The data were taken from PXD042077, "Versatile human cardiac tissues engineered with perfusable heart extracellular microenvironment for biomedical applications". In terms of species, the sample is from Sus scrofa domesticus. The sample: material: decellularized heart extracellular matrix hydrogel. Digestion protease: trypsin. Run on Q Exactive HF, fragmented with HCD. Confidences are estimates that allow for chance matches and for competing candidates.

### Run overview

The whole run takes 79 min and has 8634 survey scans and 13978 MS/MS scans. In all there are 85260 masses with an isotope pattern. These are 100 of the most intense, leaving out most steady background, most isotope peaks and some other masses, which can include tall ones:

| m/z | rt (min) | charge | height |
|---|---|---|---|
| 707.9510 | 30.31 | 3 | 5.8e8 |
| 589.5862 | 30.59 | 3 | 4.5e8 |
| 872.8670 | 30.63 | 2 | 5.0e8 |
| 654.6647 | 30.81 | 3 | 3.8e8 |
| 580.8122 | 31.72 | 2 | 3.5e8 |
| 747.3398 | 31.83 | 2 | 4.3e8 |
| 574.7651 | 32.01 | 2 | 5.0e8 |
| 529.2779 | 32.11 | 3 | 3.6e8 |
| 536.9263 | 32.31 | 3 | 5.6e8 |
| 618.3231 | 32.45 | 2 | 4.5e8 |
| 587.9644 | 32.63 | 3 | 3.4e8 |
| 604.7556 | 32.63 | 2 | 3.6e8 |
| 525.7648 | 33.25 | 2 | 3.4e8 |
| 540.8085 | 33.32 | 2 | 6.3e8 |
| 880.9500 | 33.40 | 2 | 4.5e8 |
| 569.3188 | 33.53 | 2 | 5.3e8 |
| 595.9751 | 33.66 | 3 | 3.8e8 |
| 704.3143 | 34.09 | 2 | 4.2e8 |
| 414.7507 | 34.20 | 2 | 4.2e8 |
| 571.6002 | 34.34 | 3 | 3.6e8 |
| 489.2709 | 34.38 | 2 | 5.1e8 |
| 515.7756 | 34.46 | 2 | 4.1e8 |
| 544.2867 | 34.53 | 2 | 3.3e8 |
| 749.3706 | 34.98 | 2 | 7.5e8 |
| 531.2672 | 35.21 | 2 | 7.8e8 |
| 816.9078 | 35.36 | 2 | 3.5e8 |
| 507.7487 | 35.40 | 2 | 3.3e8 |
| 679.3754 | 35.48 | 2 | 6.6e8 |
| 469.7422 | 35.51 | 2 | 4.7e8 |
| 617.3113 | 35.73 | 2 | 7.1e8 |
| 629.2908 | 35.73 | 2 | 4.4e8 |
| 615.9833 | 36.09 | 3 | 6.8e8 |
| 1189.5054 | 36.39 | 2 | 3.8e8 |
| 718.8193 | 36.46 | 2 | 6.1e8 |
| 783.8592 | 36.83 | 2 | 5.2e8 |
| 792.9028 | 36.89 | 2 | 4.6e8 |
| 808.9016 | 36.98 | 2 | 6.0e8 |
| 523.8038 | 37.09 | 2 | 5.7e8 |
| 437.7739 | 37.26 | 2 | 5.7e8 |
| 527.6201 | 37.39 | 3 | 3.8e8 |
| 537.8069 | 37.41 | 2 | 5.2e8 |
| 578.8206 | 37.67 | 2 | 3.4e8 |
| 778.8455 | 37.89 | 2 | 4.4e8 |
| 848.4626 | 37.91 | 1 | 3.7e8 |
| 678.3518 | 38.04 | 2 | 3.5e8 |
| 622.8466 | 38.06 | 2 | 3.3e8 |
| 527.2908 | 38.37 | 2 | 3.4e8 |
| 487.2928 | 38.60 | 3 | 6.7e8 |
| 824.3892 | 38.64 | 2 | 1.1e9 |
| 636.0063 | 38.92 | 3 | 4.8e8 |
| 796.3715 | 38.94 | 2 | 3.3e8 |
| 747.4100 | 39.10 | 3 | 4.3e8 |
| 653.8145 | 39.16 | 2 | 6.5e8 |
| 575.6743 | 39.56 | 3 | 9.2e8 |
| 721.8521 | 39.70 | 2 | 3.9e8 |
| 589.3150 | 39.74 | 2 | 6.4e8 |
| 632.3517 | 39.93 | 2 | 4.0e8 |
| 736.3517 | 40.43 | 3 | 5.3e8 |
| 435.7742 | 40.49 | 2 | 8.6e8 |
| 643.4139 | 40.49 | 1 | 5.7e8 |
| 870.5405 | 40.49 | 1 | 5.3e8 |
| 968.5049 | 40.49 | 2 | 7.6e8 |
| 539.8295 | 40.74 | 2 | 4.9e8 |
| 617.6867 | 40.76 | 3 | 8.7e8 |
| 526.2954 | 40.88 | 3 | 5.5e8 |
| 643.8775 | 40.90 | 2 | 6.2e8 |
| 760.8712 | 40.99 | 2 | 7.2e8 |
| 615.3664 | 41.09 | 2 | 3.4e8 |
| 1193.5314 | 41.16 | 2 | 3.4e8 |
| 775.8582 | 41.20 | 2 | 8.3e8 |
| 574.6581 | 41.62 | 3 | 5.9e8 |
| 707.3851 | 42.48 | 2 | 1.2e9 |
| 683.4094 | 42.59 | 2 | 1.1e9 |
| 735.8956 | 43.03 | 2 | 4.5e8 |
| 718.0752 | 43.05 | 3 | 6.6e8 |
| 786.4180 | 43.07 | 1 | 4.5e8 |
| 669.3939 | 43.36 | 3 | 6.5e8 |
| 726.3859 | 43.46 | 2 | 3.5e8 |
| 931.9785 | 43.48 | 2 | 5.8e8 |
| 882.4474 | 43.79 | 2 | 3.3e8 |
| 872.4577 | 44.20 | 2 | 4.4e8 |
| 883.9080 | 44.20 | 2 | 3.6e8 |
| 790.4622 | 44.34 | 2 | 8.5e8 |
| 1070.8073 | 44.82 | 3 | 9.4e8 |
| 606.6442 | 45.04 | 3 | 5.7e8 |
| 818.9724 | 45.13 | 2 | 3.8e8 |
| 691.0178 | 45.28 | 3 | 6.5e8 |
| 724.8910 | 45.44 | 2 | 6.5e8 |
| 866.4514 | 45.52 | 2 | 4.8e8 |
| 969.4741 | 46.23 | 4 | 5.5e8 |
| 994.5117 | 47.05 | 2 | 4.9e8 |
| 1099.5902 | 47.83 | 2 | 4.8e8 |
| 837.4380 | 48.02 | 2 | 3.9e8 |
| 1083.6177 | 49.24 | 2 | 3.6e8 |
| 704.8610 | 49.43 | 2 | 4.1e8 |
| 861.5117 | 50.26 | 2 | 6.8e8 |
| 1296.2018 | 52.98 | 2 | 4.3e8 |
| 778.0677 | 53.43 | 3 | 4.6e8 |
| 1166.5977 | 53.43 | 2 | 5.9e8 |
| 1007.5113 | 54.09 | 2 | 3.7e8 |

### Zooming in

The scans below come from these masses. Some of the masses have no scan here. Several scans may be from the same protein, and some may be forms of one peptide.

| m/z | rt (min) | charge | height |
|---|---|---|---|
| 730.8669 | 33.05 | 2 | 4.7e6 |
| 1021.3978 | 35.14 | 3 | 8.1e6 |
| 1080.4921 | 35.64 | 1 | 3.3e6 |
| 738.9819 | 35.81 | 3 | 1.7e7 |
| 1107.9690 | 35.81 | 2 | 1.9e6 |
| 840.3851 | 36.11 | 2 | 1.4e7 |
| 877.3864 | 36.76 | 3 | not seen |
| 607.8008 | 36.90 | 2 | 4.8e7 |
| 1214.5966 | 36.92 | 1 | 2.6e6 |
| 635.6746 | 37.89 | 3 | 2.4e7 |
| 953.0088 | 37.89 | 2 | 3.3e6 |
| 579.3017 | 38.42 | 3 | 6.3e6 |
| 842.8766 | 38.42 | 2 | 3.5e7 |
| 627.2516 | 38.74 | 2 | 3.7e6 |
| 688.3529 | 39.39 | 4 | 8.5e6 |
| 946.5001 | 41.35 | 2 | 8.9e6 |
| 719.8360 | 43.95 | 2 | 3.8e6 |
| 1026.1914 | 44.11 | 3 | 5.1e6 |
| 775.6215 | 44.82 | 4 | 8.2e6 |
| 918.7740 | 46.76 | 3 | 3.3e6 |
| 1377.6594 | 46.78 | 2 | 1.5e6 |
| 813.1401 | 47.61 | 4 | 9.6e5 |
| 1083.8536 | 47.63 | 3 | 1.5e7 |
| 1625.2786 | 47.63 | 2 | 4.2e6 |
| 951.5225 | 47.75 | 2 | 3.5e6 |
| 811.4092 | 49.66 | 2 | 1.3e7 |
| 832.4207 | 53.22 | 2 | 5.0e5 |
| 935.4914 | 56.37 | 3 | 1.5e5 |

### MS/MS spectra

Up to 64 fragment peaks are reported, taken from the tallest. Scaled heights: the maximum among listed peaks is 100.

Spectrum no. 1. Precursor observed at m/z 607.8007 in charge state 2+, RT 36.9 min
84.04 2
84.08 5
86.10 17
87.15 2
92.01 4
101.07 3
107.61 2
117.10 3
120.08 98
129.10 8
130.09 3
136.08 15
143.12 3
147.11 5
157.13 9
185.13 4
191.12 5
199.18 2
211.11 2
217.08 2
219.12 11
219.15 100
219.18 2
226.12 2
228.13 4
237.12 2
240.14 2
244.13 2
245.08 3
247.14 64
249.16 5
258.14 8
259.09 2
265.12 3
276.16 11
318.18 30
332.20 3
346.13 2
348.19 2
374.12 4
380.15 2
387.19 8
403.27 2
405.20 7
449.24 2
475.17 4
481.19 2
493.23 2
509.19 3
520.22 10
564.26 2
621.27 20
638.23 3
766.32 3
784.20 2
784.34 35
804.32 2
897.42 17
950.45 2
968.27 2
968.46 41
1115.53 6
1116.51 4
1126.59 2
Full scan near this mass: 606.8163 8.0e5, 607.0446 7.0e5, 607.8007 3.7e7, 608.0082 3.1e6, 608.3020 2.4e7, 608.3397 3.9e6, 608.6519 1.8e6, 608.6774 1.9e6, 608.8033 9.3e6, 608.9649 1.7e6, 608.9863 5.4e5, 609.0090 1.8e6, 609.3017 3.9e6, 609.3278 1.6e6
Putative IDs:
- VFALYTDEEK (firm)
Source protein: Nidogen-2 (NID2, A0A8D0Y467)
Peaks accounted for: 147.11: y_1 +K, 276.16: y_2 +E, 405.20: y_3 +E, 520.22: y_4 +D, 621.27: y_5 +T, 784.34: y_6 +Y, 897.42: y_7 +L, 968.46: y_8 +A, 1115.53: y_9 +F, 247.14: b_2 +VF, 318.18: b_3 +A, 129.10: y_1-H2O, 130.09: y_1-NH3, 258.14: y_2-H2O, 387.19: y_3-H2O, 766.32: y_6-H2O, 950.45: y_8-H2O, 219.15: a_2, 157.13: internal-AL-CO, 185.13: internal-AL, 217.08: internal-TD, 245.08: internal-DE, 259.09: internal-EE, 265.12: internal-YT, 332.20: internal-FAL, 346.13: internal-TDE, 348.19: internal-ALY, 374.12: internal-DEE, 380.15: internal-YTD, 449.24: internal-ALYT, 475.17: internal-TDEE, 493.23: internal-LYTD, 509.19: internal-YTDE, 84.04: Imm-E-H2O, 84.08: Imm-K-NH3, 86.10: Imm-L/I, 120.08: Imm-F, 136.08: Imm-Y

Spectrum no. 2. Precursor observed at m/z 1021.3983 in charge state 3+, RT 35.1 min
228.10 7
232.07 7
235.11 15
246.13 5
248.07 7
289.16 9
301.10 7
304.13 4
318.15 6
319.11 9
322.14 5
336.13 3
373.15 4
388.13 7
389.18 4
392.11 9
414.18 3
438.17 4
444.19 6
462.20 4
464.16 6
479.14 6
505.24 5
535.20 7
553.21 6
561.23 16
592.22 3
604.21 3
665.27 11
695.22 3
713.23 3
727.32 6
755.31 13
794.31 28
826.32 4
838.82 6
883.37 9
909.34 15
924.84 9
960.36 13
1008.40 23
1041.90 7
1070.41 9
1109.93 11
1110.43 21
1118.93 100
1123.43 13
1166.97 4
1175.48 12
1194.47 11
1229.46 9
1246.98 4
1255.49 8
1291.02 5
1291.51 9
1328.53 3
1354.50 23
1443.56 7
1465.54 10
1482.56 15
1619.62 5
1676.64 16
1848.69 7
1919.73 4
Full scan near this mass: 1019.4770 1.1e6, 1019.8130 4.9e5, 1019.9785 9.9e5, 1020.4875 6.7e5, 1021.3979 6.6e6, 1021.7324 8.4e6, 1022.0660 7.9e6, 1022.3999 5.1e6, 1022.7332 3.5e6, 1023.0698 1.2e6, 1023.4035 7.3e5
Putative IDs:
- SFSC(+57.02)AC(+57.02)LPGYAGDGHQC(+57.02)ADVDEC(+57.02)SENR (firm)
Source protein: Nidogen-2 (NID2, A0A8D0Y467)
Peaks accounted for: 289.16: y_2 +NR, 505.24: y_4 +SE, 665.27: y_5 +C(+57.02), 794.31: y_6 +E, 909.34: y_7 +D, 1008.40: y_8 +V, 1123.43: y_9 +D, 1194.47: y_10 +A, 1354.50: y_11 +C(+57.02), 1482.56: y_12 +Q, 1619.62: y_13 +H, 1676.64: y_14 +G, 838.82: y_14++, 1848.69: y_16 +GD, 924.84: y_16++, 1919.73: y_17 +A, 960.36: y_17++, 1041.90: y_18++ +Y, 1070.41: y_19++ +G, 1118.93: y_20++ +P, 1175.48: y_21++ +L, 1255.49: y_22++ +C(+57.02), 235.11: b_2 +SF, 322.14: b_3 +S, 553.21: b_5 +C(+57.02)A, 713.23: b_6 +C(+57.02), 826.32: b_7 +L, 1443.56: b_14, 1465.54: y_12-NH3, 1109.93: y_20-H2O++, 1110.43: y_20-NH3++, 1166.97: y_21-NH3++, 1246.98: y_22-NH3++, 304.13: b_3-H2O, 464.16: b_4-H2O, 535.20: b_5-H2O, 695.22: b_6-H2O, 232.07: internal-C(+57.02)A, 248.07: internal-SC(+57.02), 301.10: internal-SC(+57.02)A-H2O, 318.15: internal-PGY, 319.11: internal-SC(+57.02)A, 389.18: internal-PGYA, 392.11: internal-C(+57.02)AC(+57.02), 438.17: internal-DGHQ, 479.14: internal-SC(+57.02)AC(+57.02), 561.23: internal-PGYAGD

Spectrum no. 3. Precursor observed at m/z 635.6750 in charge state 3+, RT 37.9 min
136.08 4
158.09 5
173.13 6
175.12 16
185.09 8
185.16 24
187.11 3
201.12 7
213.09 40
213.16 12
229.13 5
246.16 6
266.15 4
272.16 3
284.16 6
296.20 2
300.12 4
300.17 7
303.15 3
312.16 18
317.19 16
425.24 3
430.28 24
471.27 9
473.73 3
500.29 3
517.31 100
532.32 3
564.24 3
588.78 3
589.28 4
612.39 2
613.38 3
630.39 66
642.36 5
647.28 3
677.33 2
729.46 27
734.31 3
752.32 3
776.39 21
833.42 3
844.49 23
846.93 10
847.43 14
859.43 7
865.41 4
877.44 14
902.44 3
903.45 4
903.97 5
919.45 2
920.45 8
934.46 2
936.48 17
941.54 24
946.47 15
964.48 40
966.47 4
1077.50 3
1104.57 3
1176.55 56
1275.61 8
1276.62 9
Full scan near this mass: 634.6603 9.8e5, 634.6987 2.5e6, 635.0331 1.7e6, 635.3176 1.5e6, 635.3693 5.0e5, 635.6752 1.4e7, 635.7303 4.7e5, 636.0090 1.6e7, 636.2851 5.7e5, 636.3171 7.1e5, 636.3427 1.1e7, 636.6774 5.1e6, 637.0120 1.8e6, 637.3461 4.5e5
Putative IDs:
- VLYREDTSPDVLSLAAR (firm)
Source protein: Nidogen-2 (NID2, A0A8D0Y467)
Peaks accounted for: 175.12: y_1 +R, 246.16: y_2 +A, 317.19: y_3 +A, 430.28: y_4 +L, 517.31: y_5 +S, 630.39: y_6 +L, 729.46: y_7 +V, 844.49: y_8 +D, 941.54: y_9 +P, 471.27: y_9++, 846.93: y_15++, 213.16: b_2 +VL, 532.32: b_4 +YR, 776.39: b_6 +ED, 877.44: b_7 +T, 964.48: b_8 +S, 1176.55: b_10 +PD, 588.78: b_10++, 1275.61: b_11 +V, 158.09: y_1-NH3, 229.13: y_2-NH3, 300.17: y_3-NH3, 612.39: y_6-H2O, 859.43: b_7-H2O, 946.47: b_8-H2O, 473.73: b_8-H2O++, 185.16: a_2, 936.48: a_8, 173.13: internal-LS-CO, 185.09: internal-SP, 201.12: internal-LS, 213.09: internal-PD, 272.16: internal-SLA, 300.12: internal-SPD, 312.16: internal-PDV, 425.24: internal-PDVL, 564.24: internal-YRED, 136.08: Imm-Y, 589.28: b_10++ iso1, 847.43: y_15++ iso1, 1276.62: b_11 iso1

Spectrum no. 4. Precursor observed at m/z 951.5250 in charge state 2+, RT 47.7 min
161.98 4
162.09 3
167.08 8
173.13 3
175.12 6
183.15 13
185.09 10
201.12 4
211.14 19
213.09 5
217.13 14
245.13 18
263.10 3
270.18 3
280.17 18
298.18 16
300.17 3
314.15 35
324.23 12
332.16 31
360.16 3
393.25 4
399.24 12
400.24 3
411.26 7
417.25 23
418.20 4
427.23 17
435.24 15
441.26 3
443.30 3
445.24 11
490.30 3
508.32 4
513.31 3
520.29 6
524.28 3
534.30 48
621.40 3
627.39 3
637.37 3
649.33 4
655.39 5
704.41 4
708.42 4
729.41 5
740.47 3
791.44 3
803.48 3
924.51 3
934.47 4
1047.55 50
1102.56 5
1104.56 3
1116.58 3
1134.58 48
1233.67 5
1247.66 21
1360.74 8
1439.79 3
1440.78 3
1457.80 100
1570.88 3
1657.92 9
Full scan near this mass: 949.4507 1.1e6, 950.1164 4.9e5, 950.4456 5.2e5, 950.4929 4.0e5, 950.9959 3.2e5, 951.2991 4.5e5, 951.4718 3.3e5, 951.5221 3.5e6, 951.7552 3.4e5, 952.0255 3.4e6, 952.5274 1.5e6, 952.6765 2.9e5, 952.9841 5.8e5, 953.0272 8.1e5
Putative IDs:
- FPSLPLLSPSLTDVPYR (firm)
Source protein: Glycogen debranching enzyme (A0A8D2C351)
Peaks accounted for: 175.12: y_1 +R, 435.24: y_3 +PY, 534.30: y_4 +V, 649.33: y_5 +D, 1047.55: y_9, 524.28: y_9++, 1134.58: y_10 +S, 1247.66: y_11 +L, 1360.74: y_12 +L, 1457.80: y_13 +P, 729.41: y_13++, 1570.88: y_14 +L, 1657.92: y_15 +S, 245.13: b_2 +FP, 332.16: b_3 +S, 445.24: b_4 +L, 655.39: b_6 +PL, 1439.79: y_13-H2O, 1440.78: y_13-NH3, 314.15: b_3-H2O, 427.23: b_4-H2O, 637.37: b_6-H2O, 217.13: a_2, 417.25: a_4, 627.39: a_6, 167.08: internal-PS-H2O, 173.13: internal-SL-CO, 183.15: internal-LP-CO, 185.09: internal-PS, 201.12: internal-SL, 211.14: internal-LP, 280.17: internal-PSL-H2O, 298.18: internal-PSL, 324.23: internal-LPL, 411.26: internal-SLPL, 508.32: internal-PSLPL, 621.40: internal-PSLPLL

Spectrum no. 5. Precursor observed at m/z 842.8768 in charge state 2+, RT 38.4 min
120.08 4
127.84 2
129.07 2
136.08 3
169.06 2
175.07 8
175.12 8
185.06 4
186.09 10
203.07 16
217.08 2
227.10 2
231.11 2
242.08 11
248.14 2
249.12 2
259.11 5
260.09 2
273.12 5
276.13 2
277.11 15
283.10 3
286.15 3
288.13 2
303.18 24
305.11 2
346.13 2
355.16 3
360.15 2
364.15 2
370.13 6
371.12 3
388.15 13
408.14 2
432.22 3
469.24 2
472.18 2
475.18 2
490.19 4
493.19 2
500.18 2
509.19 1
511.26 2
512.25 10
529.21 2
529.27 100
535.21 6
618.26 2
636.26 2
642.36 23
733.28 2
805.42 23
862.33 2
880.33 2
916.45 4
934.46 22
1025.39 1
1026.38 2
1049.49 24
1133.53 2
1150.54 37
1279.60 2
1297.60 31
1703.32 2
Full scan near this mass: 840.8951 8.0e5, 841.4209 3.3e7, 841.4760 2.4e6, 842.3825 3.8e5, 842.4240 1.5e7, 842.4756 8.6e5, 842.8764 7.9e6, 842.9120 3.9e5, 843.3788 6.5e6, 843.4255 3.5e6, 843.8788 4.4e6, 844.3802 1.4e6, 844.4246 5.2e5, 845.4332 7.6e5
Putative IDs:
- DSGQFTDEYLPEQR (firm)
Source protein: Nidogen-2 (NID2, A0A8D0Y467)
Peaks accounted for: 175.12: y_1 +R, 303.18: y_2 +Q, 432.22: y_3 +E, 529.27: y_4 +P, 642.36: y_5 +L, 805.42: y_6 +Y, 934.46: y_7 +E, 1049.49: y_8 +D, 1150.54: y_9 +T, 1297.60: y_10 +F, 203.07: b_2 +DS, 260.09: b_3 +G, 388.15: b_4 +Q, 535.21: b_5 +F, 636.26: b_6 +T, 880.33: b_8 +DE, 286.15: y_2-NH3, 511.26: y_4-H2O, 512.25: y_4-NH3, 916.45: y_7-H2O, 1279.60: y_10-H2O, 185.06: b_2-H2O, 242.08: b_3-H2O, 370.13: b_4-H2O, 371.12: b_4-NH3, 733.28: b_7-H2O, 862.33: b_8-H2O, 1025.39: b_9-H2O, 175.07: a_2, 360.15: a_4, 186.09: internal-GQ, 217.08: internal-TD, 227.10: internal-PE, 231.11: internal-FT-H2O, 248.14: internal-QF-CO, 249.12: internal-FT, 273.12: internal-SGQ, 276.13: internal-QF, 355.16: internal-PEQ, 364.15: internal-FTD, 408.14: internal-DEY, 493.19: internal-FTDE, 120.08: Imm-F, 136.08: Imm-Y

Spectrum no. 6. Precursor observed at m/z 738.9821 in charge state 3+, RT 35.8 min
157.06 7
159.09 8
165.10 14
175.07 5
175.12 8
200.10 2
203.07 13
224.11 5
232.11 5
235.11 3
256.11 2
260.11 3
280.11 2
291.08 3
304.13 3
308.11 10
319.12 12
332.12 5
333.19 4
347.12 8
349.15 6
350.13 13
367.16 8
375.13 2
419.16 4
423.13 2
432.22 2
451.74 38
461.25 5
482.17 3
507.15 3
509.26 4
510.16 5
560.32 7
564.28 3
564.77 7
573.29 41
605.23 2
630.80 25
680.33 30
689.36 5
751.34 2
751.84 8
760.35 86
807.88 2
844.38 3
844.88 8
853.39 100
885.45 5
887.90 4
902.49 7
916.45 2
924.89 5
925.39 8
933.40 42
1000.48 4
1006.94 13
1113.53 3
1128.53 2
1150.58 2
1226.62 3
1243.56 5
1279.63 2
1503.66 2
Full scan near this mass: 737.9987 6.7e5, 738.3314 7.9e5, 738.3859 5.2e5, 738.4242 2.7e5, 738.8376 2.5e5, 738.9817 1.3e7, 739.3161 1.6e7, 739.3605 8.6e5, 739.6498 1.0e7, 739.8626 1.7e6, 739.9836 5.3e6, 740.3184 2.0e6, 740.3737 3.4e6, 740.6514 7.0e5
Putative IDs:
- SDFC(+57.02)WC(+57.02)VDQDGREVQGTR (firm)
Source protein: Nidogen-2 (NID2, A0A8D0Y467)
Peaks accounted for: 175.12: y_1 +R, 333.19: y_3 +GT, 461.25: y_4 +Q, 560.32: y_5 +V, 689.36: y_6 +E, 902.49: y_8 +GR, 451.74: y_8++, 509.26: y_9++ +D, 573.29: y_10++ +Q, 630.80: y_11++ +D, 680.33: y_12++ +V, 760.35: y_13++ +C(+57.02), 853.39: y_14++ +W, 933.40: y_15++ +C(+57.02), 1006.94: y_16++ +F, 203.07: b_2 +SD, 350.13: b_3 +F, 510.16: b_4 +C(+57.02), 885.45: y_8-NH3, 1000.48: y_9-NH3, 1128.53: y_10-NH3, 564.28: y_10-H2O++, 564.77: y_10-NH3++, 1243.56: y_11-NH3, 751.34: y_13-H2O++, 751.84: y_13-NH3++, 844.38: y_14-H2O++, 844.88: y_14-NH3++, 924.89: y_15-NH3++, 332.12: b_3-H2O, 175.07: a_2, 482.17: a_4, 232.11: internal-C(+57.02)V-CO, 260.11: internal-C(+57.02)V, 280.11: internal-FC(+57.02)-CO, 308.11: internal-FC(+57.02), 319.12: internal-C(+57.02)W-CO, 347.12: internal-C(+57.02)W, 507.15: internal-C(+57.02)WC(+57.02), 159.09: Imm-W, 925.39: y_15-NH3++ iso1

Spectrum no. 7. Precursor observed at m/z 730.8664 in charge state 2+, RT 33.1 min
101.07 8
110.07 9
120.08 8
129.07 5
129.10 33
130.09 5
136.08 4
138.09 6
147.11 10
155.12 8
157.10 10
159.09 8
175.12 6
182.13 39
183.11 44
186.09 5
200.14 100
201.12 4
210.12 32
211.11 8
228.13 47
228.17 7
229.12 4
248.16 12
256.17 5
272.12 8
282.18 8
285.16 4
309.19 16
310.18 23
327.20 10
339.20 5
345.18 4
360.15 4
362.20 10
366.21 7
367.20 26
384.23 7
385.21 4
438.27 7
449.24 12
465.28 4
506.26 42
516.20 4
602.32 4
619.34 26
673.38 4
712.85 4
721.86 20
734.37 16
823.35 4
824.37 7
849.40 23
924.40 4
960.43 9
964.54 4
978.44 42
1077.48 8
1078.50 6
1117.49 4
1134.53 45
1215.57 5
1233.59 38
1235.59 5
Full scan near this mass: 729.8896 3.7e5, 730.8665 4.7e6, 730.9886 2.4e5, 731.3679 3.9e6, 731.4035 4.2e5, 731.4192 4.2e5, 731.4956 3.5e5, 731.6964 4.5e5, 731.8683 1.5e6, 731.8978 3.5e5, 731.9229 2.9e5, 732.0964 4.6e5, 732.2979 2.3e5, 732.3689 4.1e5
Putative IDs:
- QVVGVEDDIGSNTK (firm)
Source protein: Nidogen-2 (NID2, A0A8D0Y467)
Peaks accounted for: 147.11: y_1 +K, 248.16: y_2 +T, 362.20: y_3 +N, 449.24: y_4 +S, 506.26: y_5 +G, 619.34: y_6 +I, 734.37: y_7 +D, 849.40: y_8 +D, 978.44: y_9 +E, 1134.53: y_11 +GV, 1233.59: y_12 +V, 228.13: b_2 +QV, 327.20: b_3 +V, 384.23: b_4 +G, 129.10: y_1-H2O, 130.09: y_1-NH3, 345.18: y_3-NH3, 602.32: y_6-NH3, 960.43: y_9-H2O, 1117.49: y_11-NH3, 210.12: b_2-H2O, 211.11: b_2-NH3, 309.19: b_3-H2O, 310.18: b_3-NH3, 366.21: b_4-H2O, 367.20: b_4-NH3, 465.28: b_5-H2O, 824.37: b_8-H2O, 101.07: a_1, 200.14: a_2, 721.86: precursor-H2O++, 157.10: internal-VG, 201.12: internal-VE-CO, 229.12: internal-VE, 256.17: internal-VVG, 360.15: internal-GSNT, 385.21: internal-VGVE

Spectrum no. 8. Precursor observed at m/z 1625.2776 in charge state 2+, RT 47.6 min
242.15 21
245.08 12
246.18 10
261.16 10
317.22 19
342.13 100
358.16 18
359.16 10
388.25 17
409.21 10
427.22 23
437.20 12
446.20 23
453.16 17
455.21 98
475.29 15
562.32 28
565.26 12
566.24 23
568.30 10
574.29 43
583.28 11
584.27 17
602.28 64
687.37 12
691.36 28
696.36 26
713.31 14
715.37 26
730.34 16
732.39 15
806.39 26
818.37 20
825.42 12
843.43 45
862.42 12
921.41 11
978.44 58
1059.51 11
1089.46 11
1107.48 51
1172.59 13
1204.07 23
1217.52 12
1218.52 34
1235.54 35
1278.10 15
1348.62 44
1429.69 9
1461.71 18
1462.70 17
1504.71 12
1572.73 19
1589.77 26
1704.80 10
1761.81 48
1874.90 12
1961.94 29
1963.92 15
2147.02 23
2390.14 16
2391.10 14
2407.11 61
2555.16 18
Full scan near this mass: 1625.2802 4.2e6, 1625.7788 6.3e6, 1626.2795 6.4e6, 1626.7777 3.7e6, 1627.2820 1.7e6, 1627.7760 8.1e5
Putative IDs:
- LQPDELFPYGQSLGDQLLQEGDDESSAAVK (firm)
Source protein: Nidogen-2 (NID2, A0A8D0Y467)
Peaks accounted for: 246.18: y_2 +VK, 317.22: y_3 +A, 388.25: y_4 +A, 475.29: y_5 +S, 562.32: y_6 +S, 691.36: y_7 +E, 806.39: y_8 +D, 921.41: y_9 +D, 978.44: y_10 +G, 1107.48: y_11 +E, 1235.54: y_12 +Q, 1348.62: y_13 +L, 1461.71: y_14 +L, 1589.77: y_15 +Q, 1704.80: y_16 +D, 1761.81: y_17 +G, 1874.90: y_18 +L, 1961.94: y_19 +S, 2147.02: y_21 +GQ, 2407.11: y_23 +PY, 1204.07: y_23++, 1504.71: y_28++, 242.15: b_2 +LQ, 583.28: b_5 +PDE, 696.36: b_6 +L, 843.43: b_7 +F, 1217.52: y_12-H2O, 1218.52: y_12-NH3, 1572.73: y_15-NH3, 437.20: b_4-NH3, 565.26: b_5-H2O, 566.24: b_5-NH3, 825.42: b_7-H2O, 245.08: internal-DE, 261.16: internal-LF, 342.13: internal-PDE, 358.16: internal-DEL, 446.20: internal-PYGQ, 455.21: internal-PDEL, 602.28: internal-PDELF

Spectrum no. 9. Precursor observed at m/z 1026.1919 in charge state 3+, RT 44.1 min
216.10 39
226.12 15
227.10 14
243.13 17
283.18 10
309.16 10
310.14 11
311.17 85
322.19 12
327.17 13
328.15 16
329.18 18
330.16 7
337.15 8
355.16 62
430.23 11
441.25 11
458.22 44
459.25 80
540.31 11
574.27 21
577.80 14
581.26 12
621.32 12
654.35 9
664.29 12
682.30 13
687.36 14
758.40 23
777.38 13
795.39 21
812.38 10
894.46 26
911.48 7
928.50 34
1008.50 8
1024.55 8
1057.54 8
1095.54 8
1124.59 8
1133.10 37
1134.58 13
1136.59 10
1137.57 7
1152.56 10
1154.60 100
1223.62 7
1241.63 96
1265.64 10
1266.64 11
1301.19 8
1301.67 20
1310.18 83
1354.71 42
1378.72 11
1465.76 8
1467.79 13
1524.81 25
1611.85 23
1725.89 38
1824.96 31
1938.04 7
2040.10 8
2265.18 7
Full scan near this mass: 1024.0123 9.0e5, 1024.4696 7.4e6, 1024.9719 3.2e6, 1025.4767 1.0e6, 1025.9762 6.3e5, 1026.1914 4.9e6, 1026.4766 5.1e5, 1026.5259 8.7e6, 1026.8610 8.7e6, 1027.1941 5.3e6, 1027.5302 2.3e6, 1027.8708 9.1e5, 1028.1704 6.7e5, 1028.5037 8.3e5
Putative IDs:
- (+57.02)-ASLEPGAEPETIVNSGLISPEGLAIDHFR (fair)
Source protein: Nidogen-2 (NID2, A0A8D0Y467), if the peptide is right
Peaks accounted for: 322.19: y_2 +FR, 459.25: y_3 +H, 574.27: y_4 +D, 687.36: y_5 +I, 758.40: y_6 +A, 928.50: y_8 +GL, 1057.54: y_9 +E, 1154.60: y_10 +P, 577.80: y_10++, 1241.63: y_11 +S, 621.32: y_11++, 1354.71: y_12 +I, 1467.79: y_13 +L, 1524.81: y_14 +G, 1611.85: y_15 +S, 1725.89: y_16 +N, 1824.96: y_17 +V, 1938.04: y_18 +I, 2265.18: y_21 +PET, 1133.10: y_21++, 1310.18: y_25++, 216.10: b_2 +(+57.02)-AS, 329.18: b_3 +L, 458.22: b_4 +E, 812.38: b_8, 911.48: y_8-NH3, 1136.59: y_10-H2O, 1137.57: y_10-NH3, 1223.62: y_11-H2O, 1124.59: y_21-NH3++, 1301.67: y_25-NH3++, 1465.76: y_28-H2O++, 311.17: b_3-H2O, 430.23: a_4, 226.12: internal-PGA, 227.10: internal-EP, 243.13: internal-LE, 310.14: internal-PET-H2O, 328.15: internal-PET, 355.16: internal-EPGA, 540.31: internal-PETIV, 581.26: internal-PGAEPE, 654.35: internal-PETIVN

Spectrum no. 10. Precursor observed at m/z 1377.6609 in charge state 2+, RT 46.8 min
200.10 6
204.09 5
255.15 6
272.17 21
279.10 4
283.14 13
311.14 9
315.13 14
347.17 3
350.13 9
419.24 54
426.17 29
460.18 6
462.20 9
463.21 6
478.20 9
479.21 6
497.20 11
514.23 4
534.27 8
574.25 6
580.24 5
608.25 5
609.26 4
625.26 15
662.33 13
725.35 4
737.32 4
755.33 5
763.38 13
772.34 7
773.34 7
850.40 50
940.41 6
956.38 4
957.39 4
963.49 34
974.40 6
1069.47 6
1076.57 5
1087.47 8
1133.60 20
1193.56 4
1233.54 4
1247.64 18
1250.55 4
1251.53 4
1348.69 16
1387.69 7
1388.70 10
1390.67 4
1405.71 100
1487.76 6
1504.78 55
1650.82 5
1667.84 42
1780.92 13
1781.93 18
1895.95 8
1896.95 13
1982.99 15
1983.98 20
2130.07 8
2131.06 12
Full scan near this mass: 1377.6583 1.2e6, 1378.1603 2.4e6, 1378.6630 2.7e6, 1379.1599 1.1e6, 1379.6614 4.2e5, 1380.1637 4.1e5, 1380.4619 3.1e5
Putative IDs:
- FYDAQFSDLYVGTNGIISTQDFPR (firm)
Source protein: Nidogen-2 (NID2, A0A8D0Y467)
Peaks accounted for: 272.17: y_2 +PR, 419.24: y_3 +F, 534.27: y_4 +D, 662.33: y_5 +Q, 763.38: y_6 +T, 850.40: y_7 +S, 963.49: y_8 +I, 1076.57: y_9 +I, 1133.60: y_10 +G, 1247.64: y_11 +N, 1348.69: y_12 +T, 1405.71: y_13 +G, 1504.78: y_14 +V, 1667.84: y_15 +Y, 1780.92: y_16 +L, 1895.95: y_17 +D, 1982.99: y_18 +S, 2130.07: y_19 +F, 311.14: b_2 +FY, 426.17: b_3 +D, 497.20: b_4 +A, 625.26: b_5 +Q, 772.34: b_6 +F, 974.40: b_8 +SD, 1087.47: b_9 +L, 1250.55: b_10 +Y, 255.15: y_2-NH3, 1387.69: y_13-H2O, 1388.70: y_13-NH3, 1487.76: y_14-NH3, 1650.82: y_15-NH3, 608.25: b_5-NH3, 956.38: b_8-H2O, 1069.47: b_9-H2O, 283.14: a_2, 200.10: internal-AQ, 279.10: internal-YD, 315.13: internal-DAQ, 347.17: internal-AQF, 350.13: internal-YDA, 462.20: internal-DAQF, 478.20: internal-YDAQ, 957.39: b_8-H2O iso1, 1781.93: y_16 iso1, 1896.95: y_17 iso1, 1983.98: y_18 iso1, 2131.06: y_19 iso1

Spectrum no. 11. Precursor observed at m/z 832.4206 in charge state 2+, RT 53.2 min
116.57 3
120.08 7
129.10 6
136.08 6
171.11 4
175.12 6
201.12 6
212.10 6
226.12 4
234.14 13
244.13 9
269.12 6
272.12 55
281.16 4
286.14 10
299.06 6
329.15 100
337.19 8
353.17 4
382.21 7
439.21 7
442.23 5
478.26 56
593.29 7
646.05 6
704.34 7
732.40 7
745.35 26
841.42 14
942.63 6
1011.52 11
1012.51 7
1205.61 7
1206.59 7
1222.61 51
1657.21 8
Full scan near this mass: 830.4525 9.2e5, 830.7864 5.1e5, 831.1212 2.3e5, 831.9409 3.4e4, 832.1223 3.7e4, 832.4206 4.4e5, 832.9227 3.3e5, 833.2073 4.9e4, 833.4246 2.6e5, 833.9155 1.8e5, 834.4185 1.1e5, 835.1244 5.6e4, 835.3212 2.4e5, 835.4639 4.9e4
Putative IDs:
- (+43.01)-DIGLPNGLTFDPFSK (good)
Source protein: Nidogen-2 (NID2, A0A8D0Y467)
Peaks accounted for: 234.14: y_2 +SK, 478.26: y_4 +PF, 593.29: y_5 +D, 841.42: y_7 +TF, 1011.52: y_9 +GL, 1222.61: y_11 +PN, 272.12: b_2 +(+43.01)-DI, 329.15: b_3 +G, 442.23: b_4 +L, 129.10: y_1-H2O, 1205.61: y_11-NH3, 244.13: a_2, 171.11: internal-IG, 212.10: internal-PN, 269.12: internal-PNG, 382.21: internal-GLPN, 120.08: Imm-F

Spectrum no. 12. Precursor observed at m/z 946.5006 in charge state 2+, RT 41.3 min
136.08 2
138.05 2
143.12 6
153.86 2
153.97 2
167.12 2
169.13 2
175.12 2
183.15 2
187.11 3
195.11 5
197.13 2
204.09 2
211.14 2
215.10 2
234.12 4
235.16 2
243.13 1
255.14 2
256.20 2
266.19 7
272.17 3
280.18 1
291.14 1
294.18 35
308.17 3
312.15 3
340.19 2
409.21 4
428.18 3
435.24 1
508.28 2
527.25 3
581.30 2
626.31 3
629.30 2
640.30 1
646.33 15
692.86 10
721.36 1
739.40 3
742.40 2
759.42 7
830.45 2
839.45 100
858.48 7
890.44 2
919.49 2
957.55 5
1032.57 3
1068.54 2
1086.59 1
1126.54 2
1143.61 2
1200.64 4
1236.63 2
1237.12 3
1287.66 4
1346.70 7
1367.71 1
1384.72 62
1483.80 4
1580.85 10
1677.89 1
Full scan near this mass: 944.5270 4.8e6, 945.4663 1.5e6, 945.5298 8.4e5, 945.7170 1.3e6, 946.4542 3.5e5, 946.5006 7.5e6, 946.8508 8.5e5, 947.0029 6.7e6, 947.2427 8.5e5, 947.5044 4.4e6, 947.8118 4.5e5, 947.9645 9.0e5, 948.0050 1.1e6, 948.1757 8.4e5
Putative IDs:
- DVPPVPSGGEVVLPNYPR (firm)
Source protein: Nidogen-2 (NID2, A0A8D0Y467)
Peaks accounted for: 175.12: y_1 +R, 272.17: y_2 +P, 435.24: y_3 +Y, 646.33: y_5 +PN, 759.42: y_6 +L, 858.48: y_7 +V, 957.55: y_8 +V, 1086.59: y_9 +E, 1143.61: y_10 +G, 1200.64: y_11 +G, 1287.66: y_12 +S, 1384.72: y_13 +P, 692.86: y_13++, 1483.80: y_14 +V, 742.40: y_14++, 1580.85: y_15 +P, 1677.89: y_16 +P, 839.45: y_16++, 215.10: b_2 +DV, 312.15: b_3 +P, 409.21: b_4 +P, 508.28: b_5 +V, 255.14: y_2-NH3, 629.30: y_5-NH3, 1367.71: y_13-NH3, 830.45: y_16-H2O++, 187.11: a_2, 167.12: internal-PP-CO, 169.13: internal-VP-CO, 183.15: internal-LP-CO, 195.11: internal-PP, 197.13: internal-VP, 211.14: internal-LP, 294.18: internal-VPP, 428.18: internal-PSGGE, 527.25: internal-PSGGEV, 136.08: Imm-Y

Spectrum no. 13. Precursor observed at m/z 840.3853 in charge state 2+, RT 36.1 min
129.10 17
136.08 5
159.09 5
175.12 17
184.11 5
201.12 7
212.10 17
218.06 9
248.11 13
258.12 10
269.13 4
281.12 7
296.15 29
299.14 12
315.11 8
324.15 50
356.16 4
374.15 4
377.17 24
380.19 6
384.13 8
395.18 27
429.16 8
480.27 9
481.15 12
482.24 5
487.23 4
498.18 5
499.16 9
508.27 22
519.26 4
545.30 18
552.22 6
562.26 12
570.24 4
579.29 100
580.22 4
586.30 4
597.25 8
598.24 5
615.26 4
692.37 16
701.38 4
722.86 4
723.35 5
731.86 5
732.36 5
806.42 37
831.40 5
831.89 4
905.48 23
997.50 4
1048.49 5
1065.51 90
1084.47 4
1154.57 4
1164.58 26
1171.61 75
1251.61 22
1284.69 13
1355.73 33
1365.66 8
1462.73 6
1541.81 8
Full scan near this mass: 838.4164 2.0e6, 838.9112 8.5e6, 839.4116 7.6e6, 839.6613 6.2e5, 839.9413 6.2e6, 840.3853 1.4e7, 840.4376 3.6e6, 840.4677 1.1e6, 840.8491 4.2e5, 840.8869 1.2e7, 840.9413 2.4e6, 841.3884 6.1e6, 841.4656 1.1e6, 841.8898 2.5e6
Putative IDs:
- C(+57.02)GPNSVC(+57.02)VNLPGSYR (firm)
Source protein: Nidogen-2 (NID2, A0A8D0Y467)
Peaks accounted for: 175.12: y_1 +R, 482.24: y_4 +GSY, 579.29: y_5 +P, 692.37: y_6 +L, 806.42: y_7 +N, 905.48: y_8 +V, 1065.51: y_9 +C(+57.02), 1164.58: y_10 +V, 1251.61: y_11 +S, 1365.66: y_12 +N, 731.86: y_13++ +P, 218.06: b_2 +C(+57.02)G, 315.11: b_3 +P, 429.16: b_4 +N, 562.26: y_5-NH3, 1048.49: y_9-NH3, 722.86: y_13-H2O++, 723.35: y_13-NH3++, 498.18: b_5-H2O, 499.16: b_5-NH3, 597.25: b_6-H2O, 184.11: internal-PN-CO, 212.10: internal-PN, 269.13: internal-GPN, 281.12: internal-PNS-H2O, 299.14: internal-PNS, 356.16: internal-GPNS, 374.15: internal-C(+57.02)VN, 487.23: internal-C(+57.02)VNL, 136.08: Imm-Y, 732.36: y_13++ iso1

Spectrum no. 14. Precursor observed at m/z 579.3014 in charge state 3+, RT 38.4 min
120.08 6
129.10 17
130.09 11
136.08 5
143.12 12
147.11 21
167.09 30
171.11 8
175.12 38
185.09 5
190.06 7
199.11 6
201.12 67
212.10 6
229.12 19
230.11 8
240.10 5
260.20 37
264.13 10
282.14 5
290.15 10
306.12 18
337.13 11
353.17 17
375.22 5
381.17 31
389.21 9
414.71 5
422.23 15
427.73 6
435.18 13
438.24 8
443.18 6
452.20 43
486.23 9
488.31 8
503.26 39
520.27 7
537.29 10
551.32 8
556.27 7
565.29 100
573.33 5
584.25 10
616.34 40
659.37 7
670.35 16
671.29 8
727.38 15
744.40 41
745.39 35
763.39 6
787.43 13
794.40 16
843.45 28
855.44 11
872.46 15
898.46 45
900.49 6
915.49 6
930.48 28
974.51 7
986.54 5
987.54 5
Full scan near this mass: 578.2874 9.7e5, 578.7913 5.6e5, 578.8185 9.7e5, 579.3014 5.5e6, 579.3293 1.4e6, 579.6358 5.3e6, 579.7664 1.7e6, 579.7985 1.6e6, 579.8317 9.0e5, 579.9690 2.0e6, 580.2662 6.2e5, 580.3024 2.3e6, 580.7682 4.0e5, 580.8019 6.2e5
Putative IDs:
- (+57.02)-HWAIPTTQQLNVDR (tentative)
- H(+57.02)WAIPTTQQLNVDR (speculative)
The peaks do not settle the modification site.
Source protein: Nidogen-2 (NID2, A0A8D0Y467), if the peptide is right
Peaks accounted for, taking the likeliest candidate: 175.12: y_1 +R, 290.15: y_2 +D, 389.21: y_3 +V, 503.26: y_4 +N, 616.34: y_5 +L, 744.40: y_6 +Q, 872.46: y_7 +Q, 381.17: b_2 +(+57.02)-HW, 452.20: b_3 +A, 565.29: b_4 +I, 763.39: b_6 +PT, 486.23: y_4-NH3, 727.38: y_6-NH3, 855.44: y_7-NH3, 427.73: y_7-H2O++, 167.09: a_1, 353.17: a_2, 537.29: a_4, 171.11: internal-PT-CO, 199.11: internal-PT, 212.10: internal-TQ-H2O, 230.11: internal-TQ, 556.27: internal-PTTQQ

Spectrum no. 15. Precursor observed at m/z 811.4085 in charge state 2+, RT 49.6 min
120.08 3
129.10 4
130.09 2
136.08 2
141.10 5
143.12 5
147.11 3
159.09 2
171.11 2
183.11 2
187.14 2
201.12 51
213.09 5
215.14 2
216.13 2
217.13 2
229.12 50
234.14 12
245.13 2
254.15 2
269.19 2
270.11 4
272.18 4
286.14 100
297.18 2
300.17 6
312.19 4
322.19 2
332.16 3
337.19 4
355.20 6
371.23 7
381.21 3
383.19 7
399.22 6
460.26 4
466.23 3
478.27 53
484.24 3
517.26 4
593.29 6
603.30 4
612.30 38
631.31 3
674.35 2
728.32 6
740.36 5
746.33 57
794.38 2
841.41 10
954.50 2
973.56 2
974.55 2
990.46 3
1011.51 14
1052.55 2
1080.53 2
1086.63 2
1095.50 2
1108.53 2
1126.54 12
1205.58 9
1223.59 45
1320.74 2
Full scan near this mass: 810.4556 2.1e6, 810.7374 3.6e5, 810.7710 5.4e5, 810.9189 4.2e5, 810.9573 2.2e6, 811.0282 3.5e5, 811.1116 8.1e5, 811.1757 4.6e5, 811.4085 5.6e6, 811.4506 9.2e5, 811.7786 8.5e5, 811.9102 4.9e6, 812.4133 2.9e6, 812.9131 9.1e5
Against scan 11, the neutral mass is about 42.02 Da lighter. Recurring here: that scan's y_2, y_4, y_5, y_7 and y_9.
Putative IDs:
- DIGLPN(+0.98)GLTFDPFSK (firm)
Source protein: Nidogen-2 (NID2, A0A8D0Y467)
Peaks accounted for: 147.11: y_1 +K, 234.14: y_2 +S, 381.21: y_3 +F, 478.27: y_4 +P, 593.29: y_5 +D, 740.36: y_6 +F, 841.41: y_7 +T, 954.50: y_8 +L, 1011.51: y_9 +G, 1126.54: y_10 +N(+0.98), 1223.59: y_11 +P, 612.30: y_11++, 229.12: b_2 +DI, 286.14: b_3 +G, 399.22: b_4 +L, 129.10: y_1-H2O, 130.09: y_1-NH3, 216.13: y_2-H2O, 460.26: y_4-H2O, 1108.53: y_10-H2O, 1205.58: y_11-H2O, 603.30: y_11-H2O++, 201.12: a_2, 143.12: internal-IG-CO, 171.11: internal-IG, 187.14: internal-LT-CO, 213.09: internal-PN(+0.98), 215.14: internal-LT, 217.13: internal-PF-CO, 245.13: internal-PF, 270.11: internal-PN(+0.98)G, 332.16: internal-PFS, 383.19: internal-GLPN(+0.98), 631.31: internal-PN(+0.98)GLTF, 120.08: Imm-F

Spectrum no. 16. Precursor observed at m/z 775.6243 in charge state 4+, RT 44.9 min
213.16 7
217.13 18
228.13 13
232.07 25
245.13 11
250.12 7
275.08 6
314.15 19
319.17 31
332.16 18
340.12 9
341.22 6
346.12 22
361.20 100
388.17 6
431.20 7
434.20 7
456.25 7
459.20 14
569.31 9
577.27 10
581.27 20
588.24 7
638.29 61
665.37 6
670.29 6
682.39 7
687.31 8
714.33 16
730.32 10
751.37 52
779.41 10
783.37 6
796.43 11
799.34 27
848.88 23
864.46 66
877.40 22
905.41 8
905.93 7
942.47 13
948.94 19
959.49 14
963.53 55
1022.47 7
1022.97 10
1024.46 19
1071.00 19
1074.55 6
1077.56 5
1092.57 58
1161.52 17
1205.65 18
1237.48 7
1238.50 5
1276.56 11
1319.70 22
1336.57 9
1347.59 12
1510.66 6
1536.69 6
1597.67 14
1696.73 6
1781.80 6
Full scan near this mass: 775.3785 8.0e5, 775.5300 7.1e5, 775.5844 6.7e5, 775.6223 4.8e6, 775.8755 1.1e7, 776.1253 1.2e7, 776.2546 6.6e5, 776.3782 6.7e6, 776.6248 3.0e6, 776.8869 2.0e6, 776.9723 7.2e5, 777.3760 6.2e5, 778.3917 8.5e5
Putative IDs:
- VIQNNLNYPFSIVSYADHFYHTDWR (firm)
Source protein: Nidogen-2 (NID2, A0A8D0Y467)
Peaks accounted for: 361.20: y_2 +WR, 577.27: y_4 +TD, 714.33: y_5 +H, 877.40: y_6 +Y, 1024.46: y_7 +F, 1161.52: y_8 +H, 581.27: y_8++, 1276.56: y_9 +D, 1347.59: y_10 +A, 1510.66: y_11 +Y, 1597.67: y_12 +S, 799.34: y_12++, 1696.73: y_13 +V, 848.88: y_13++, 948.94: y_15++ +SI, 1022.47: y_16++ +F, 1071.00: y_17++ +P, 213.16: b_2 +VI, 341.22: b_3 +Q, 569.31: b_5 +NN, 682.39: b_6 +L, 796.43: b_7 +N, 959.49: b_8 +Y, 459.20: y_3-NH3, 665.37: b_6-NH3, 779.41: b_7-NH3, 942.47: b_8-NH3, 217.13: internal-PF-CO, 228.13: internal-NL, 245.13: internal-PF, 314.15: internal-PFS-H2O, 332.16: internal-PFS, 1022.97: y_16++ iso1
Likely also present: AC(+57.02)NLEVILGFDGSR/2 at m/z 775.89, with 232.07: b_2, 319.17: y_3, 346.12: b_3, 434.20: y_4, 588.24: b_5, 638.29: y_6, 687.31: b_6, 751.37: y_7, 864.46: y_8, 963.53: y_9, 1092.57: y_10, 1205.65: y_11, 1319.70: y_12

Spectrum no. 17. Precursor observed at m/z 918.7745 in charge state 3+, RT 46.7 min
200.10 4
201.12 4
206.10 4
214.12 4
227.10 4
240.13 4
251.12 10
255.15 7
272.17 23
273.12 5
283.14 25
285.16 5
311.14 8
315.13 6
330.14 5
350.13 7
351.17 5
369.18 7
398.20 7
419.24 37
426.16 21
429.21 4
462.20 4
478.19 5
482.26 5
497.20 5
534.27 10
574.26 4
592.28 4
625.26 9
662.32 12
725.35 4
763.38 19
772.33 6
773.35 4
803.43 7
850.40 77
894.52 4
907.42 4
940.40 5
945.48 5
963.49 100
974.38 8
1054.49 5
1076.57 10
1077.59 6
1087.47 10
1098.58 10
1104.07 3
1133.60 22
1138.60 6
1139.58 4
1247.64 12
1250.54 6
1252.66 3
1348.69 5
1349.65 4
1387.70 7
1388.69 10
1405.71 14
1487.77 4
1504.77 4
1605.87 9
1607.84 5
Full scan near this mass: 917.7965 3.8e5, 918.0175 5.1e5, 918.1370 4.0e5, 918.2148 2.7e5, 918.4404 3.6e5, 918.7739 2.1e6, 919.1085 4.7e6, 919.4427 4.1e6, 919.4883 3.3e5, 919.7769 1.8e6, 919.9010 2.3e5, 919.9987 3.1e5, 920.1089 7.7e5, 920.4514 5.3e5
Same neutral mass as scan 10, in a different charge state and at about the same time. Shared peaks include scan 10's y_7, y_8, y_9, y_10, y_11, y_12, y_13 and y_14.
Putative IDs:
- FYDAQFSDLYVGTNGIISTQDFPR (firm)
Source protein: Nidogen-2 (NID2, A0A8D0Y467)
Peaks accounted for: 272.17: y_2 +PR, 419.24: y_3 +F, 534.27: y_4 +D, 662.32: y_5 +Q, 763.38: y_6 +T, 850.40: y_7 +S, 963.49: y_8 +I, 1076.57: y_9 +I, 1133.60: y_10 +G, 1247.64: y_11 +N, 1348.69: y_12 +T, 1405.71: y_13 +G, 1504.77: y_14 +V, 311.14: b_2 +FY, 426.16: b_3 +D, 497.20: b_4 +A, 625.26: b_5 +Q, 772.33: b_6 +F, 974.38: b_8 +SD, 1087.47: b_9 +L, 1250.54: b_10 +Y, 255.15: y_2-NH3, 945.48: y_8-H2O, 1387.70: y_13-H2O, 1388.69: y_13-NH3, 283.14: a_2, 200.10: internal-AQ, 201.12: internal-IS, 273.12: internal-GTN, 285.16: internal-NGI, 315.13: internal-DAQ, 330.14: internal-GTNG, 350.13: internal-YDA, 462.20: internal-DAQF

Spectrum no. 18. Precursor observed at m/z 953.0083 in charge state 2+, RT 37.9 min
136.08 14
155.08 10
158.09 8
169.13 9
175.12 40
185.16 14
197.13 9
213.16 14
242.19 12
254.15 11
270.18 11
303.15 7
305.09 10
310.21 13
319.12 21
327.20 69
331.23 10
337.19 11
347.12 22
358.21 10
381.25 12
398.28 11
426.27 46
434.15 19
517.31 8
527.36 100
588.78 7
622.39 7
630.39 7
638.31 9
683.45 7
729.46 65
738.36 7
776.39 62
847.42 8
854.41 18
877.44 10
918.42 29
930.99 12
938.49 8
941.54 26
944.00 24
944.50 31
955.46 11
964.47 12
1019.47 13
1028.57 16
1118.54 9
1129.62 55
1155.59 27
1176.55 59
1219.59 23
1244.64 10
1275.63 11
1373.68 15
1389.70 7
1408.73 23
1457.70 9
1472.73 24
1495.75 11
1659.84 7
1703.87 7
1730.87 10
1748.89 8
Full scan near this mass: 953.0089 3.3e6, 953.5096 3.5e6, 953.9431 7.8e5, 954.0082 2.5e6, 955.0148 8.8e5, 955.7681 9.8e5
The same neutral mass as scan 3, at another charge and at about the same time. Shared peaks include that scan's b_10, b_10++, b_11, y_1, y_5, y_6, y_7 and y_9.
Putative IDs:
- VLYREDTSPDVLSLAAR (firm)
Source protein: Nidogen-2 (NID2, A0A8D0Y467)
Peaks accounted for: 175.12: y_1 +R, 517.31: y_5, 630.39: y_6 +L, 729.46: y_7 +V, 941.54: y_9 +PD, 1028.57: y_10 +S, 1129.62: y_11 +T, 1244.64: y_12 +D, 1373.68: y_13 +E, 213.16: b_2 +VL, 776.39: b_6, 877.44: b_7 +T, 964.47: b_8 +S, 1176.55: b_10 +PD, 588.78: b_10++, 1275.63: b_11 +V, 638.31: b_11++, 738.36: b_13++ +LS, 1659.84: b_15 +LA, 1730.87: b_16 +A, 158.09: y_1-NH3, 358.21: b_3-H2O, 1457.70: b_13-H2O, 185.16: a_2, 944.00: precursor-H2O++, 944.50: precursor-NH3++, 136.08: Imm-Y
Likely also present: C(+57.02)WSPGVTVTPEM(+15.99)C(+57.02)PIR/2 at m/z 953.44, with 347.12: b_2, 434.15: b_3, 918.42: y_7, 1019.47: y_8, 1118.54: y_9, 1472.73: y_13

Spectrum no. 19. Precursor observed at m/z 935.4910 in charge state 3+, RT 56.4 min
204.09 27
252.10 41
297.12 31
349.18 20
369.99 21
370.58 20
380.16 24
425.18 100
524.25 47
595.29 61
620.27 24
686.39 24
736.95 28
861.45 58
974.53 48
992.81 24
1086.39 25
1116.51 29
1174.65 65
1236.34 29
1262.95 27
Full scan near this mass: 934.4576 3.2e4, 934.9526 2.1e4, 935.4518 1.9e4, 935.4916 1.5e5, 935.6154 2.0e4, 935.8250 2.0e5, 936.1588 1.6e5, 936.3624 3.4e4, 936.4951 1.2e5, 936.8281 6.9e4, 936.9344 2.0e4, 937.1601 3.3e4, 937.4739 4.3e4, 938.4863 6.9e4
Putative IDs: unassigned

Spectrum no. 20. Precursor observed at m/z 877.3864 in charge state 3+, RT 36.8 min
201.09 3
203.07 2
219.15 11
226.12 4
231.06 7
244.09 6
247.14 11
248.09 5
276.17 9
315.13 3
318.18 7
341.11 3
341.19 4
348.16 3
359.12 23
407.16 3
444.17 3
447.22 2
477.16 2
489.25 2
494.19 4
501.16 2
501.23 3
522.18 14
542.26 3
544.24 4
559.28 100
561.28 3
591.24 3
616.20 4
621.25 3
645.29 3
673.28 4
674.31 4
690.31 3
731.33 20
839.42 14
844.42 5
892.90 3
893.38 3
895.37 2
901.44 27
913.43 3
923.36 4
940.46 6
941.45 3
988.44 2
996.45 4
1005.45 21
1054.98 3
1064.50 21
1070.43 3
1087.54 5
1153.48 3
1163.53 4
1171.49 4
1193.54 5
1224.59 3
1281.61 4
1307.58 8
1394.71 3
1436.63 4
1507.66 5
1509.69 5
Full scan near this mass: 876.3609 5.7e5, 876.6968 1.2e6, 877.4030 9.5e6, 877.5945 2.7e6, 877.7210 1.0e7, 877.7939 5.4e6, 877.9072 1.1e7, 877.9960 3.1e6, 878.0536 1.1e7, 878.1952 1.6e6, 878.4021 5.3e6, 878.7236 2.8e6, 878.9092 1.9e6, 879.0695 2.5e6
Putative IDs:
- DDQYVPQC(+57.02)DDLGHFTPLQC(+57.02)HGK (firm)
Source protein: Nidogen-2 (NID2, A0A8D0Y467)
Peaks accounted for: 341.19: y_3 +HGK, 501.23: y_4 +C(+57.02), 839.42: y_7 +PLQ, 940.46: y_8 +T, 1087.54: y_9 +F, 1224.59: y_10 +H, 1281.61: y_11 +G, 1394.71: y_12 +L, 892.90: y_15++ +C(+57.02)DD, 1005.45: y_17++ +PQ, 1054.98: y_18++ +V, 231.06: b_2 +DD, 359.12: b_3 +Q, 522.18: b_4 +Y, 621.25: b_5 +V, 996.45: y_17-H2O++, 341.11: b_3-H2O, 203.07: a_2, 494.19: a_4, 407.16: internal-DQY, 616.20: internal-PQC(+57.02)DD
Likely also present: VFAENEYGIGDPGETR/2 at m/z 877.41, with 247.14: b_2, 276.17: y_2, 318.18: b_3, 447.22: b_4, 559.28: y_5, 674.31: y_6, 690.31: b_6, 731.33: y_7, 844.42: y_8, 901.44: y_9, 1064.50: y_10, 1193.54: y_11, 1307.58: y_12, 1436.63: y_13, 1507.66: y_14

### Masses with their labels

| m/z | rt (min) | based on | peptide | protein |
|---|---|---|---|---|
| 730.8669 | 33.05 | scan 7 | QVVGVEDDIGSNTK | NID2 |
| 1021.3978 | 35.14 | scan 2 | SFSC(+57.02)AC(+57.02)LPGYAGDGHQC(+57.02)ADVDEC(+57.02)SENR | NID2 |
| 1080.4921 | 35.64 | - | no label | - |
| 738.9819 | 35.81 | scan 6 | SDFC(+57.02)WC(+57.02)VDQDGREVQGTR | NID2 |
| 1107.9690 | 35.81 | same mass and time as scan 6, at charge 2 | SDFC(+57.02)WC(+57.02)VDQDGREVQGTR | NID2 |
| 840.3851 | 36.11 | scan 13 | C(+57.02)GPNSVC(+57.02)VNLPGSYR | NID2 |
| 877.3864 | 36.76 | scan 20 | DDQYVPQC(+57.02)DDLGHFTPLQC(+57.02)HGK | NID2 |
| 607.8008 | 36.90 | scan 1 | VFALYTDEEK | NID2 |
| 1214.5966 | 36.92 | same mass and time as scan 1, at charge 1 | VFALYTDEEK | NID2 |
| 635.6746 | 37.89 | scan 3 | VLYREDTSPDVLSLAAR | NID2 |
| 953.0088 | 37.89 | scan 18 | VLYREDTSPDVLSLAAR | NID2 |
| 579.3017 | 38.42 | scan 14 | (+57.02)-HWAIPTTQQLNVDR (uncertain) | NID2, if the peptide is right |
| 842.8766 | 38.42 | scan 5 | DSGQFTDEYLPEQR | NID2 |
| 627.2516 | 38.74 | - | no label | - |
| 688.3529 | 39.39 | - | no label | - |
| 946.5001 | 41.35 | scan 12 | DVPPVPSGGEVVLPNYPR | NID2 |
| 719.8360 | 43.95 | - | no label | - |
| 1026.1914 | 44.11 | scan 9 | (+57.02)-ASLEPGAEPETIVNSGLISPEGLAIDHFR (uncertain) | NID2, if the peptide is right |
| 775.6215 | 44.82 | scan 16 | VIQNNLNYPFSIVSYADHFYHTDWR | NID2 |
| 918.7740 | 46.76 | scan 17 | FYDAQFSDLYVGTNGIISTQDFPR | NID2 |
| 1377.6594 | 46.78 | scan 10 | FYDAQFSDLYVGTNGIISTQDFPR | NID2 |
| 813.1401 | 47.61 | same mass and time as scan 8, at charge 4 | LQPDELFPYGQSLGDQLLQEGDDESSAAVK | NID2 |
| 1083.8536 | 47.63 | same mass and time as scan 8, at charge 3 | LQPDELFPYGQSLGDQLLQEGDDESSAAVK | NID2 |
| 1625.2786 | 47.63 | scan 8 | LQPDELFPYGQSLGDQLLQEGDDESSAAVK | NID2 |
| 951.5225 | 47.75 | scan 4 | FPSLPLLSPSLTDVPYR | Glycogen debranching enzyme (A0A8D2C351) |
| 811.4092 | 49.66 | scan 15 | DIGLPN(+0.98)GLTFDPFSK | NID2 |
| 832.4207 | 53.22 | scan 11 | (+43.01)-DIGLPNGLTFDPFSK | NID2 |
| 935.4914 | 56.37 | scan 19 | no label | - |

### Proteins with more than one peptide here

- Scans 1, 2, 3, 5, 6, 7, 8, 10, 11, 12, 13, 15, 16, 17, 18 and 20: 13 peptides of Nidogen-2 (NID2, A0A8D0Y467). These scans cover residues 29-58, 65-88, 120-136, 450-467, 480-493, 746-755, 829-843, 891-917, 1052-1091, 1288-1302, 1326-1350 and 1360-1373 of its 1391 residues. Scans 9 and 14 may belong here too.